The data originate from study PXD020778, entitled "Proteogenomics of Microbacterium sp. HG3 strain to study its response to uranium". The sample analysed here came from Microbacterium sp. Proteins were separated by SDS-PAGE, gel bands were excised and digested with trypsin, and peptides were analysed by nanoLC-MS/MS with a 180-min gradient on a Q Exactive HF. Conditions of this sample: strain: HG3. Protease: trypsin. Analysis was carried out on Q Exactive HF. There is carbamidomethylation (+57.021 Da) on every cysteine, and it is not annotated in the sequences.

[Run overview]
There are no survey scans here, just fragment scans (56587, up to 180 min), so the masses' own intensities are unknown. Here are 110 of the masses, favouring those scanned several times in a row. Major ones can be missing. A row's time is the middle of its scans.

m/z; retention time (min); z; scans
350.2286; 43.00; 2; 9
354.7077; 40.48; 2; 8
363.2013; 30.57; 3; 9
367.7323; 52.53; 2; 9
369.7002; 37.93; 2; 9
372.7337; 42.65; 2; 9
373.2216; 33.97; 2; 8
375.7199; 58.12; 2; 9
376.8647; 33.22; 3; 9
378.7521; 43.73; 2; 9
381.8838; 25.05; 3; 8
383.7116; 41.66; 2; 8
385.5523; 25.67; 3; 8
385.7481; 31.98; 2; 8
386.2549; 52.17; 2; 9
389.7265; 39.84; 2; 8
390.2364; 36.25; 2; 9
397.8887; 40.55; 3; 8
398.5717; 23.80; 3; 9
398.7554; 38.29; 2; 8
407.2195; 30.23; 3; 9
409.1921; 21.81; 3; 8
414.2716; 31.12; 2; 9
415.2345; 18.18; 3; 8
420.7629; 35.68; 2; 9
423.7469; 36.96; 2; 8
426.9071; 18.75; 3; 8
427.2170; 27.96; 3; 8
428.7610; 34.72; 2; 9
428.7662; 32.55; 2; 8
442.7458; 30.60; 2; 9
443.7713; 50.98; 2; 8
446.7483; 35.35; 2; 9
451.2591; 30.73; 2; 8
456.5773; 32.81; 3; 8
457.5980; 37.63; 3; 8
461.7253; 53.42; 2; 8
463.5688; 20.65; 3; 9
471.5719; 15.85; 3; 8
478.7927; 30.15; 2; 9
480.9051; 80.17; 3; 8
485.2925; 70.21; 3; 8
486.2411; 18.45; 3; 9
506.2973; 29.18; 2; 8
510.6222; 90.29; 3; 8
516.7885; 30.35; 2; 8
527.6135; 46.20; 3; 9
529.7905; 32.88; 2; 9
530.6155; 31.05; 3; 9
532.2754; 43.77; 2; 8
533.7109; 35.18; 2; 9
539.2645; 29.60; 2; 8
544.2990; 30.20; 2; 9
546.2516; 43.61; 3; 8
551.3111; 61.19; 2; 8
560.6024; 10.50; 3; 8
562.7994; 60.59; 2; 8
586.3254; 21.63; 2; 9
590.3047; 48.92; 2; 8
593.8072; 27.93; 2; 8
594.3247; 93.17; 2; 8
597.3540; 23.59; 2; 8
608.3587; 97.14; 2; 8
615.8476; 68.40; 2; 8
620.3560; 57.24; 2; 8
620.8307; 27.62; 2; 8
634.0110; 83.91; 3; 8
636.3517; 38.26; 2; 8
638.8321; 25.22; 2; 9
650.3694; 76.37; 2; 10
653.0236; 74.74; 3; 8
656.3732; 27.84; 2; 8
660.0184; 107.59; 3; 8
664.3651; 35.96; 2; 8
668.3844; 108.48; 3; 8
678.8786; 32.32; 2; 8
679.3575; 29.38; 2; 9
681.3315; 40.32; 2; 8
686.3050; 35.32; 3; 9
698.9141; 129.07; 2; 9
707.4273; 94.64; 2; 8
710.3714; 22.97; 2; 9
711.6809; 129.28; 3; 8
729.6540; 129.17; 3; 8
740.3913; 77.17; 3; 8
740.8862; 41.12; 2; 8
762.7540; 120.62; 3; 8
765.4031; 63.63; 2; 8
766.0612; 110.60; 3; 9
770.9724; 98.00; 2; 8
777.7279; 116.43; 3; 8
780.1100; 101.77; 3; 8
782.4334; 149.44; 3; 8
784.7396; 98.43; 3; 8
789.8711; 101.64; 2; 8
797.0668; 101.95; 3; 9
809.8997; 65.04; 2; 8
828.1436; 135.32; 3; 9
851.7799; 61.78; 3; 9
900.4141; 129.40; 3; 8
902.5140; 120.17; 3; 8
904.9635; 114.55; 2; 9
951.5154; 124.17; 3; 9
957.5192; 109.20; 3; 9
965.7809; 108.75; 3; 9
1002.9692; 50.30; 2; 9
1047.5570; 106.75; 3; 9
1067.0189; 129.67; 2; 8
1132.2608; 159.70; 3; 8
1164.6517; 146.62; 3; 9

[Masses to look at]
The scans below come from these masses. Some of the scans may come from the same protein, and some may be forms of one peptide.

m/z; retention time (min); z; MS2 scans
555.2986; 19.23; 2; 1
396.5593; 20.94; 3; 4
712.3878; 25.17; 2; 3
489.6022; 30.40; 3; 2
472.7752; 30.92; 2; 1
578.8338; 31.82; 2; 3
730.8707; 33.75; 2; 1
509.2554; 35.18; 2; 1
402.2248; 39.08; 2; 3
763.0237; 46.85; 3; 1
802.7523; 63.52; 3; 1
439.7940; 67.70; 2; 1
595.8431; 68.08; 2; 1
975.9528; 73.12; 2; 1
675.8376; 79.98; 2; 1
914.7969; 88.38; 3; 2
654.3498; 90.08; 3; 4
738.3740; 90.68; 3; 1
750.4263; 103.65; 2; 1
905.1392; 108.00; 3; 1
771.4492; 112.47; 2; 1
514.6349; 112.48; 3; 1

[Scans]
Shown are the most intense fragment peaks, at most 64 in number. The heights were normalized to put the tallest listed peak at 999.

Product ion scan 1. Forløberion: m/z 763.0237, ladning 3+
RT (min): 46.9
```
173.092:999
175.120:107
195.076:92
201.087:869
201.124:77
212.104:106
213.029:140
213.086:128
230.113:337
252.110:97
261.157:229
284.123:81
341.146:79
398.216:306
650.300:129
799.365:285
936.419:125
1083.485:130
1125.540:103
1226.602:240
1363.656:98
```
Call: AETQEAFFHTFNTLHDHNK (prob. 90%)
Interpreted peaks: [(261.157, "y2+ +NK"), (398.216, "y3+ +H"), (650.300, "y5+ +HD"), (1125.540, "y9+"), (1226.602, "y10+ +T"), (1363.656, "y11+ +H"), (201.087, "b2+ +AE"), (284.123, "b3-H2O+"), (936.419, "b16-H2O++"), (173.092, "a2+"), (212.104, "int. TQ-H2O"), (230.113, "int. TQ"), (252.110, "int. HN")]

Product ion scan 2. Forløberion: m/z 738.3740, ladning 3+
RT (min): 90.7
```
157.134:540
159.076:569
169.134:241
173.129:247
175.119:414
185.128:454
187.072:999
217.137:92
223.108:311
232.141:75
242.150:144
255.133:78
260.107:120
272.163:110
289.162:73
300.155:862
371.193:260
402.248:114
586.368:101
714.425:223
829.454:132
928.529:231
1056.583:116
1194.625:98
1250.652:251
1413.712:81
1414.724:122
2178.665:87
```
Call: DALMGALQYGHQVDQALLNR (prob. 99%)
Interpreted peaks: [(175.119, "y1+ +R"), (289.162, "y2+ +N"), (402.248, "y3+ +L"), (586.368, "y5+ +AL"), (714.425, "y6+ +Q"), (829.454, "y7+ +D"), (928.529, "y8+ +V"), (1056.583, "y9+ +Q"), (1250.652, "y11+ +GH"), (1413.712, "y12+ +Y"), (187.072, "b2+ +DA"), (300.155, "b3+ +L"), (159.076, "a2+"), (272.163, "a3+"), (157.134, "int. AL-CO"), (185.128, "int. AL"), (242.150, "int. LQ"), (260.107, "int. MGA"), (1414.724, "y12+ iso1")]

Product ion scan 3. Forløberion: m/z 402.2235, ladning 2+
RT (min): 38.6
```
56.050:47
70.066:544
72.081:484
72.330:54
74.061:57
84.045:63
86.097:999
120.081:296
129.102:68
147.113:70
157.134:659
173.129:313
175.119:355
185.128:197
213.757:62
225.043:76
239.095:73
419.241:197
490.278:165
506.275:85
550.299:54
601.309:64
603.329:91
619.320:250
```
Call: ALEAPFR (prob. 98%)
Interpreted peaks: [(175.119, "y1+ +R"), (419.241, "y3+ +PF"), (490.278, "y4+ +A"), (619.320, "y5+ +E"), (185.128, "b2+ +AL"), (601.309, "y5-H2O+"), (157.134, "a2+"), (70.066, "imm P"), (84.045, "imm E-H2O"), (86.097, "imm L/I"), (120.081, "imm F")]

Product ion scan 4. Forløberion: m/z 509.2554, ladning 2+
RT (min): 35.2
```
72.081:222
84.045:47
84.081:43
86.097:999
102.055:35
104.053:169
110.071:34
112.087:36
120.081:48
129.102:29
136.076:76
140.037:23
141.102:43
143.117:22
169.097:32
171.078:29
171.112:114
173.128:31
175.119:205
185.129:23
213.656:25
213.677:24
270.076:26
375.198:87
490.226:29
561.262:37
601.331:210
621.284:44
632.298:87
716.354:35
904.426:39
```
Call: LGMDPTEVR (prob. 99%)
Interpreted peaks: [(175.119, "y1+ +R"), (601.331, "y5+"), (716.354, "y6+ +D"), (904.426, "y8+ +GM"), (171.112, "b2+ +LG"), (143.117, "a2+"), (72.081, "imm V"), (84.045, "imm E-H2O"), (86.097, "imm L/I"), (102.055, "imm E"), (104.053, "imm M"), (112.087, "imm R-NH3")]

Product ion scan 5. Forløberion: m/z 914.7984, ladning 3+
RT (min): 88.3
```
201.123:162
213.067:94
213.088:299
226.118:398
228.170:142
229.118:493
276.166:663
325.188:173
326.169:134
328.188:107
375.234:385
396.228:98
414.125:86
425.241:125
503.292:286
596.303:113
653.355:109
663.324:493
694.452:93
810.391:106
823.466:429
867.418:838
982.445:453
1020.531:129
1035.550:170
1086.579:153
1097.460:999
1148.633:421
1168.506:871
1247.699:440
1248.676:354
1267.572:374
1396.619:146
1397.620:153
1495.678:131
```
Call: KVPQVAAEPDLVVEVADDGFCGAVTR (prob. 99%)
Interpreted peaks: [(276.166, "y2+ +TR"), (375.234, "y3+ +V"), (503.292, "y5+ +GA"), (663.324, "y6+ +C"), (810.391, "y7+ +F"), (867.418, "y8+ +G"), (982.445, "y9+ +D"), (1097.460, "y10+ +D"), (1168.506, "y11+ +A"), (1267.572, "y12+ +V"), (1396.619, "y13+ +E"), (1495.678, "y14+ +V"), (228.170, "b2+ +KV"), (823.466, "b8+"), (1035.550, "b10+ +PD"), (1148.633, "b11+ +L"), (1247.699, "b12+ +V"), (201.123, "int. VT"), (213.088, "int. PD"), (226.118, "int. PQ"), (229.118, "int. DL"), (325.188, "int. VPQ"), (326.169, "int. PDL"), (328.188, "int. DLV"), (425.241, "int. PDLV"), (596.303, "int. PQVAAE"), (653.355, "int. PDLVVE"), (1397.620, "y13+ iso1")]

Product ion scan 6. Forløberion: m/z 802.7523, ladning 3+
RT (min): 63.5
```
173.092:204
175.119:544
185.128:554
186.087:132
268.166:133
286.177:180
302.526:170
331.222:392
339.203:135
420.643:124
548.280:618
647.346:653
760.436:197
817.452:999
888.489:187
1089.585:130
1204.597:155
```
Call: ALTAQGFTREELSNAGLVSTGQR (prob. 90%)
Interpreted peaks: [(175.119, "y1+ +R"), (548.280, "y5+"), (647.346, "y6+ +V"), (760.436, "y7+ +L"), (817.452, "y8+ +G"), (888.489, "y9+ +A"), (185.128, "b2+ +AL"), (286.177, "b3+ +T"), (1204.597, "b11+"), (268.166, "b3-H2O+"), (339.203, "b4-H2O+"), (173.092, "int. TA"), (186.087, "int. QG")]

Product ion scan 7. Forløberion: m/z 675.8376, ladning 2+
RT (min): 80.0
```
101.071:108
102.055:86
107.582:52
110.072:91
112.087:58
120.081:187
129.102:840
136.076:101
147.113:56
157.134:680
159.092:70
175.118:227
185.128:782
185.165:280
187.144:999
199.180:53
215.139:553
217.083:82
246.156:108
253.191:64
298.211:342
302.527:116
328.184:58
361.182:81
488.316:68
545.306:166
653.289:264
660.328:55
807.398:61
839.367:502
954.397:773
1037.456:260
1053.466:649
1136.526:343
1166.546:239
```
Call: ALIVDWYEDRA (prob. 99%)
Interpreted peaks: [(246.156, "y2+ +RA"), (361.182, "y3+ +D"), (653.289, "y5+ +YE"), (839.367, "y6+ +W"), (954.397, "y7+ +D"), (1053.466, "y8+ +V"), (1166.546, "y9+ +I"), (185.128, "b2+ +AL"), (298.211, "b3+ +I"), (157.134, "a2+"), (328.184, "int. IVD"), (102.055, "imm E"), (112.087, "imm R-NH3"), (136.076, "imm Y"), (159.092, "imm W")]
Probable second peptide in the scan: TLVDDFDAAVER [z=2] - y1+ 175.118, b2+ 215.139, y5+ 545.306, y6+ 660.328, y7+ 807.398, y9+ 1037.456, y10+ 1136.526

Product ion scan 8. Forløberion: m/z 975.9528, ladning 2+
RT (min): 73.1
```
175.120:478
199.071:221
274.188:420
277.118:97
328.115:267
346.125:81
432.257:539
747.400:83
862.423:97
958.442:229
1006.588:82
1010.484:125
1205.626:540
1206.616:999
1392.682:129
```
Call: ESEVDGEPVFDSAISDVR (prob. 90%)
Interpreted peaks: [(175.120, "y1+ +R"), (274.188, "y2+ +V"), (747.400, "y7+"), (862.423, "y8+ +D"), (1205.626, "y11+ +PVF"), (346.125, "b3+ +ESE"), (199.071, "b2-H2O+"), (328.115, "b3-H2O+")]

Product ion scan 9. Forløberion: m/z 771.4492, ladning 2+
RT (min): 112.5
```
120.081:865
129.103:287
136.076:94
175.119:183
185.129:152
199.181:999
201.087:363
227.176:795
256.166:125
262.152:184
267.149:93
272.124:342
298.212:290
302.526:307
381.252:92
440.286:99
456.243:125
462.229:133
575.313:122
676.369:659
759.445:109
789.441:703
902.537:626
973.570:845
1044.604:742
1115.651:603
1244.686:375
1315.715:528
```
Call: LLAEAAALLTLAESR (prob. 99%)
Interpreted peaks: [(175.119, "y1+ +R"), (262.152, "y2+ +S"), (462.229, "y4+ +AE"), (575.313, "y5+ +L"), (676.369, "y6+ +T"), (789.441, "y7+ +L"), (902.537, "y8+ +L"), (973.570, "y9+ +A"), (1044.604, "y10+ +A"), (1115.651, "y11+ +A"), (1244.686, "y12+ +E"), (1315.715, "y13+ +A"), (227.176, "b2+ +LL"), (298.212, "b3+ +A"), (199.181, "a2+"), (185.129, "int. LA"), (201.087, "int. AE"), (256.166, "int. AAL"), (272.124, "int. AEA")]

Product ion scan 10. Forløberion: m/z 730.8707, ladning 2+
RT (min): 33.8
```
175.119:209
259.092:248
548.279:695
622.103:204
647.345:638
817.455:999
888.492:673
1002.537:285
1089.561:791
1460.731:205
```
Compared with scan 6, this peptide measures about 945.51 Da lighter. Shared peaks include that scan's y1+, y5+, y6+, y8+ and y9+. Moved by the same mass: scan 6's b11+ to 259.092 (b2+ here).
Call: EELSNAGLVSTGQR (prob. 99%)
Interpreted peaks: [(175.119, "y1+ +R"), (548.279, "y5+"), (647.345, "y6+ +V"), (817.455, "y8+ +GL"), (888.492, "y9+ +A"), (1002.537, "y10+ +N"), (1089.561, "y11+ +S"), (259.092, "b2+ +EE"), (1460.731, "p+")]

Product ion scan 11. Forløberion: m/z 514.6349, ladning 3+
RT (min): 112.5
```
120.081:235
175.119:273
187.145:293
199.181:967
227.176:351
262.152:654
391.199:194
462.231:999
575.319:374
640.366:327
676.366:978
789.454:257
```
Same neutral mass as scan 9, at another charge and at about the same time. Shared peaks include scan 9's b2+, y1+, y2+, y4+, y5+, y6+ and y7+.
Call: LLAEAAALLTLAESR (prob. 99%)
Interpreted peaks: [(175.119, "y1+ +R"), (262.152, "y2+ +S"), (391.199, "y3+ +E"), (462.231, "y4+ +A"), (575.319, "y5+ +L"), (676.366, "y6+ +T"), (789.454, "y7+ +L"), (227.176, "b2+ +LL"), (640.366, "b7+"), (199.181, "a2+")]

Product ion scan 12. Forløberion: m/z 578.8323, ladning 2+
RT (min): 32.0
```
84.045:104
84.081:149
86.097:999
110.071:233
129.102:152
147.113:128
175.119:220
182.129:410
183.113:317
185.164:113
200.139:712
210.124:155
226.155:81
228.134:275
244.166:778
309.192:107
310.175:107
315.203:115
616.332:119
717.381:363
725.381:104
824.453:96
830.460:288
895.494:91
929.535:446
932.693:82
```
Call: QVVITSDVAPK (prob. 99%)
Interpreted peaks: [(147.113, "y1+ +K"), (244.166, "y2+ +P"), (315.203, "y3+ +A"), (616.332, "y6+ +SDV"), (717.381, "y7+ +T"), (830.460, "y8+ +I"), (929.535, "y9+ +V"), (228.134, "b2+ +QV"), (129.102, "y1-H2O+"), (226.155, "y2-H2O+"), (210.124, "b2-H2O+"), (309.192, "b3-H2O+"), (310.175, "b3-NH3+"), (725.381, "b7-H2O+"), (824.453, "b8-H2O+"), (895.494, "b9-H2O+"), (200.139, "a2+"), (84.045, "imm Q-NH3"), (84.081, "imm K-NH3"), (86.097, "imm L/I")]

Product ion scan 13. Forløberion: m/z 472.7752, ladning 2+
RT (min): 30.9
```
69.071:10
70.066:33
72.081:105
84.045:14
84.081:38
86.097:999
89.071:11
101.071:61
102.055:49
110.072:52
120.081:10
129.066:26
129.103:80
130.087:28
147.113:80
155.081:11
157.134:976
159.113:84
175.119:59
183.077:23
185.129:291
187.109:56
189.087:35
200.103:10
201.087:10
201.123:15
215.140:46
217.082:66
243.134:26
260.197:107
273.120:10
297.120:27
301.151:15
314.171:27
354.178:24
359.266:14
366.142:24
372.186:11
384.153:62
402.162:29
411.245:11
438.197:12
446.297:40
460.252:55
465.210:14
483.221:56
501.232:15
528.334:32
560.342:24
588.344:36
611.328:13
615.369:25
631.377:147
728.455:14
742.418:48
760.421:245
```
Call: ALEANSVLK (prob. 99%)
Interpreted peaks: [(147.113, "y1+ +K"), (260.197, "y2+ +L"), (359.266, "y3+ +V"), (446.297, "y4+ +S"), (560.342, "y5+ +N"), (631.377, "y6+ +A"), (760.421, "y7+ +E"), (185.129, "b2+ +AL"), (314.171, "b3+ +E"), (129.103, "y1-H2O+"), (130.087, "y1-NH3+"), (215.140, "y4-NH3++"), (742.418, "y7-H2O+"), (157.134, "a2+"), (159.113, "int. SV-CO"), (183.077, "int. EA-H2O"), (187.109, "int. SV"), (201.087, "int. EA"), (243.134, "int. LE"), (273.120, "int. ANS"), (301.151, "int. NSV"), (372.186, "int. ANSV"), (402.162, "int. EANS"), (72.081, "imm V"), (84.045, "imm E-H2O"), (84.081, "imm K-NH3"), (86.097, "imm L/I"), (102.055, "imm E")]

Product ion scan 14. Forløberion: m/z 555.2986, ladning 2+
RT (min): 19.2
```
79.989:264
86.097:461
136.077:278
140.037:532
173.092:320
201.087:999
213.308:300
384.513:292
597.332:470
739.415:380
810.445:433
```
Call: AEVAAAPEPVR (prob. 90%)
Interpreted peaks: [(597.332, "y5+"), (739.415, "y7+ +AA"), (810.445, "y8+ +A"), (201.087, "b2+ +AE"), (173.092, "a2+")]

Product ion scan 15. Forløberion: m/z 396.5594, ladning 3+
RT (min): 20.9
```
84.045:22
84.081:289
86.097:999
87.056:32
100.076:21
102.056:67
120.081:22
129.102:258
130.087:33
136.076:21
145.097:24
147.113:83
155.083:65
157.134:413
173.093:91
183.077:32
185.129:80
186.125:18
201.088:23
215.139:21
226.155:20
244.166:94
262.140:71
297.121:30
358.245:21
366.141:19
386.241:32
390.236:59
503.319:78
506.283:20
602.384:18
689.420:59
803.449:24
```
Compared with scan 13, the neutral mass is about 243.12 Da heavier. Recurring here: scan 13's b2+ and y1+. Moved by the same mass: that scan's y2+ to 503.319 (y4+ here), y3+ to 602.384 (y5+ here), y4+ to 689.420 (y6+ here).
Call: ALEANSVLKDK (prob. 99%)
Interpreted peaks: [(147.113, "y1+ +K"), (262.140, "y2+ +D"), (390.236, "y3+ +K"), (503.319, "y4+ +L"), (602.384, "y5+ +V"), (689.420, "y6+ +S"), (185.129, "b2+ +AL"), (129.102, "y1-H2O+"), (130.087, "y1-NH3+"), (157.134, "a2+"), (173.093, "int. EA-CO"), (183.077, "int. EA-H2O"), (201.088, "int. EA"), (84.045, "imm E-H2O"), (84.081, "imm K-NH3"), (86.097, "imm L/I"), (87.056, "imm N"), (102.056, "imm E")]

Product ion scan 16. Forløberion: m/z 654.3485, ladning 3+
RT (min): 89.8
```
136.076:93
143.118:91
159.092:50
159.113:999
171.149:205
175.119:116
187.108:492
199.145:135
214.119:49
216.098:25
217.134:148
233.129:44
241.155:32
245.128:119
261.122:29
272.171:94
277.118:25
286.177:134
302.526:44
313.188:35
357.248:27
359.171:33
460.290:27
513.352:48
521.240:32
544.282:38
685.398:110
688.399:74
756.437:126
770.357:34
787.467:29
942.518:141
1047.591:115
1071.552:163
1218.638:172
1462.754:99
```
Call: SVVVNPFFEWAGDRPLK (prob. 99%)
Interpreted peaks: [(357.248, "y3+ +PLK"), (513.352, "y4+ +R"), (685.398, "y6+ +GD"), (756.437, "y7+ +A"), (942.518, "y8+ +W"), (1071.552, "y9+ +E"), (1218.638, "y10+ +F"), (1462.754, "y12+ +PF"), (187.108, "b2+ +SV"), (286.177, "b3+ +V"), (159.113, "a2+"), (171.149, "int. VV-CO"), (199.145, "int. VV"), (214.119, "int. VN"), (217.134, "int. PF-CO"), (245.128, "int. PF"), (277.118, "int. FE"), (313.188, "int. VVN"), (359.171, "int. NPF"), (521.240, "int. PFFE"), (159.092, "imm W")]
Probable second peptide in the scan: NTLGIEASGAPYVDLATLR [z=3] - y1+ 175.119, b2+ 216.098, y4+ 460.290, y6+ 688.399, y7+ 787.467, y9+ 1047.591

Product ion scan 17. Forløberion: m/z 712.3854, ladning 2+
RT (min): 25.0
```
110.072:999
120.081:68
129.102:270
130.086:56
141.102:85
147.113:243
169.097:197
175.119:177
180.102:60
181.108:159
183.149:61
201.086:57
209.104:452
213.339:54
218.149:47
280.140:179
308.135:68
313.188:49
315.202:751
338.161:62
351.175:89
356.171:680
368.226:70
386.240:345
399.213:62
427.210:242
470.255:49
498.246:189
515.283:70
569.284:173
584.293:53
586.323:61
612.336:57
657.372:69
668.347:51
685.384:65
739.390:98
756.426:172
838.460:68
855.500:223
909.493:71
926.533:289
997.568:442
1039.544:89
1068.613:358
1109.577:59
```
Call: FAHAAAVAVAEAPAK (prob. 99%)
Interpreted peaks: [(147.113, "y1+ +K"), (218.149, "y2+ +A"), (315.202, "y3+ +P"), (386.240, "y4+ +A"), (515.283, "y5+ +E"), (586.323, "y6+ +A"), (685.384, "y7+ +V"), (756.426, "y8+ +A"), (855.500, "y9+ +V"), (926.533, "y10+ +A"), (997.568, "y11+ +A"), (1068.613, "y12+ +A"), (356.171, "b3+ +FAH"), (427.210, "b4+ +A"), (498.246, "b5+ +A"), (569.284, "b6+ +A"), (668.347, "b7+ +V"), (739.390, "b8+ +A"), (838.460, "b9+ +V"), (909.493, "b10+ +A"), (1109.577, "b12+ +EA"), (129.102, "y1-H2O+"), (130.086, "y1-NH3+"), (338.161, "b3-H2O+"), (399.213, "a4+"), (141.102, "int. AP-CO"), (169.097, "int. AP"), (181.108, "int. AH-CO"), (201.086, "int. AE"), (209.104, "int. AH"), (280.140, "int. AHA"), (313.188, "int. AAAV"), (351.175, "int. AHAA"), (110.072, "imm H"), (120.081, "imm F")]

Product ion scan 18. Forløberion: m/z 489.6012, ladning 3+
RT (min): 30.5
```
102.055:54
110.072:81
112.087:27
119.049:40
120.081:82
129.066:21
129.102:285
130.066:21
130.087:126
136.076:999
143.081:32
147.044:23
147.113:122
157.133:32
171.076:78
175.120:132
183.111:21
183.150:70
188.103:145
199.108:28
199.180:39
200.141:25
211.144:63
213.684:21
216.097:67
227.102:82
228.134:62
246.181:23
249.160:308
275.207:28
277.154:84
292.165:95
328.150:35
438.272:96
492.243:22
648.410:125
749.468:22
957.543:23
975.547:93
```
Call: YLNTPETPIYKK (prob. 95%); YLNTPETPLYKK (prob. 5%)
Mass alone cannot separate the I and L versions.
Interpreted peaks (first sequence): [(147.113, "y1+ +K"), (275.207, "y2+ +K"), (438.272, "y3+ +Y"), (648.410, "y5+ +PI"), (749.468, "y6+ +T"), (975.547, "y8+ +PE"), (277.154, "b2+ +YL"), (492.243, "b4+ +NT"), (129.102, "y1-H2O+"), (130.087, "y1-NH3+"), (957.543, "y8-H2O+"), (249.160, "a2+"), (183.150, "int. PI-CO"), (188.103, "int. NT-CO"), (199.108, "int. TP"), (200.141, "int. LN-CO"), (211.144, "int. PI"), (216.097, "int. NT"), (227.102, "int. PE"), (228.134, "int. LN"), (292.165, "int. YK"), (328.150, "int. TPE"), (102.055, "imm E"), (136.076, "imm Y")]

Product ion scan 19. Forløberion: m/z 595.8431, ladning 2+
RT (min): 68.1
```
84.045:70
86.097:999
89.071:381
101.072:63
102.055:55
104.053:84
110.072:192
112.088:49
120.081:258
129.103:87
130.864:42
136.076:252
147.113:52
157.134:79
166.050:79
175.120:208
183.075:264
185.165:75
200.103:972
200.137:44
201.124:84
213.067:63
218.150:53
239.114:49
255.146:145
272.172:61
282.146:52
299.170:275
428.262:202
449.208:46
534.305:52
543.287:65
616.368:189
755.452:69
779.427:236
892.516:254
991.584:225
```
Call: AQVLYGLDLAK (prob. 99%)
Interpreted peaks: [(147.113, "y1+ +K"), (218.150, "y2+ +A"), (616.368, "y6+"), (779.427, "y7+ +Y"), (892.516, "y8+ +L"), (991.584, "y9+ +V"), (200.103, "b2+ +AQ"), (299.170, "b3+ +V"), (129.103, "y1-H2O+"), (201.124, "y2-NH3+"), (183.075, "b2-NH3+"), (282.146, "b3-NH3+"), (84.045, "imm Q-NH3"), (86.097, "imm L/I"), (101.072, "imm Q"), (136.076, "imm Y")]

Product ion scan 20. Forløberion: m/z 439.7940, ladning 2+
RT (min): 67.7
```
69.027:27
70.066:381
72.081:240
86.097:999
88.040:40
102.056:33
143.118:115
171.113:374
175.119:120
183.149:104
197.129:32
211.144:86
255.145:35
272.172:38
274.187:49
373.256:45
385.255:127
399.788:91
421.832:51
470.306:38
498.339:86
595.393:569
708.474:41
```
Call: VAIPLLPR (prob. 85%); GLLPLLPR (prob. 5%)
More than one peptide fits the precursor and some of the fragments.
Interpreted peaks (first sequence): [(175.119, "y1+ +R"), (272.172, "y2+ +P"), (385.255, "y3+ +L"), (498.339, "y4+ +L"), (595.393, "y5+ +P"), (708.474, "y6+ +I"), (171.113, "b2+ +VA"), (255.145, "y2-NH3+"), (143.118, "a2+"), (183.149, "int. IP-CO"), (211.144, "int. IP"), (70.066, "imm P"), (72.081, "imm V"), (86.097, "imm L/I")]

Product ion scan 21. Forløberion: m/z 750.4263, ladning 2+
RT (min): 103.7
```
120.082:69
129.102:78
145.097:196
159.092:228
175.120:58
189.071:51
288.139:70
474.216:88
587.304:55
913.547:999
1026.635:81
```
Call: MGVWLPAATLTALR (prob. 90%)
Interpreted peaks: [(175.120, "y1+ +R"), (913.547, "y9+"), (1026.635, "y10+ +L"), (189.071, "b2+ +MG"), (288.139, "b3+ +V"), (474.216, "b4+ +W"), (587.304, "b5+ +L"), (159.092, "imm W")]

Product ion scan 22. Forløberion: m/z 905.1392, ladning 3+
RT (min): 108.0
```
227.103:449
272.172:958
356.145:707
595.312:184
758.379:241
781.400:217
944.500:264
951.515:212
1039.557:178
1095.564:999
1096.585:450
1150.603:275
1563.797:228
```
Call: LGKELDLFSFPEEIGSGLSVWHPR (prob. 90%)
Interpreted peaks: [(272.172, "y2+ +PR"), (595.312, "y4+ +WH"), (781.400, "y6+ +SV"), (951.515, "y8+ +GL"), (1095.564, "y10+ +GS"), (1563.797, "y14+"), (1150.603, "b10+"), (227.103, "int. PE"), (356.145, "int. PEE")]

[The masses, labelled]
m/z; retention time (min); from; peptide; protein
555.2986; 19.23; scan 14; AEVAAAPEPVR; -
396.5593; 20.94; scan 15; ALEANSVLKDK; Iron-siderophore ABC transporter substrate-binding protein (A0AAJ6APB2)
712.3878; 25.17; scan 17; FAHAAAVAVAEAPAK; dnaA
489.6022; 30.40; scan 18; YLNTPETPIYKK; dnaG
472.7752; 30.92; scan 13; ALEANSVLK; Iron-siderophore ABC transporter substrate-binding protein (A0AAJ6APB2)
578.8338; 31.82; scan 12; QVVITSDVAPK; dnaA
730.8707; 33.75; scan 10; EELSNAGLVSTGQR; dnaG
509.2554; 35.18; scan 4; LGMDPTEVR; dnaG
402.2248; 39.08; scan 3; ALEAPFR; dnaG
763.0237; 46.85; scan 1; AETQEAFFHTFNTLHDHNK; dnaA
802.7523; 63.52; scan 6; ALTAQGFTREELSNAGLVSTGQR; dnaG
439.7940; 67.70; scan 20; VAIPLLPR; -
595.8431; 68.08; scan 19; AQVLYGLDLAK; dnaG
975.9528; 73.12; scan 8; ESEVDGEPVFDSAISDVR; -
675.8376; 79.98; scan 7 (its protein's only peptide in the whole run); ALIVDWYEDRA; nudC (rests on one peptide)
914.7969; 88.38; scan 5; KVPQVAAEPDLVVEVADDGFCGAVTR; -
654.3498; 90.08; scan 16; SVVVNPFFEWAGDRPLK; -
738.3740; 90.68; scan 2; DALMGALQYGHQVDQALLNR; dnaG
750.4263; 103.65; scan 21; MGVWLPAATLTALR; -
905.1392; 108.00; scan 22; LGKELDLFSFPEEIGSGLSVWHPR; -
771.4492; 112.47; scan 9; LLAEAAALLTLAESR; -
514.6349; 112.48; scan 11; LLAEAAALLTLAESR; -

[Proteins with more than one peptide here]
- Scans 1, 12 and 17: 3 peptides of Chromosomal replication initiator protein DnaA (dnaA, A0ACD4B6B5, Microbacterium maritypicum). These scans cover residues 143-157 and 238-267 of its 463 residues.
- Scans 2, 3, 4, 6, 10, 18 and 19: 7 peptides of DNA primase (dnaG, A0ACD4BBE6, Microbacterium maritypicum). These scans cover residues 169-191, 229-251, 423-431 and 482-508 of its 619 residues.
- Scans 13 and 15: 2 peptides of Iron-siderophore ABC transporter substrate-binding protein (PWF71_01890, A0AAJ6APB2, Microbacterium maritypicum). These scans cover residues 199-209 of its 341 residues.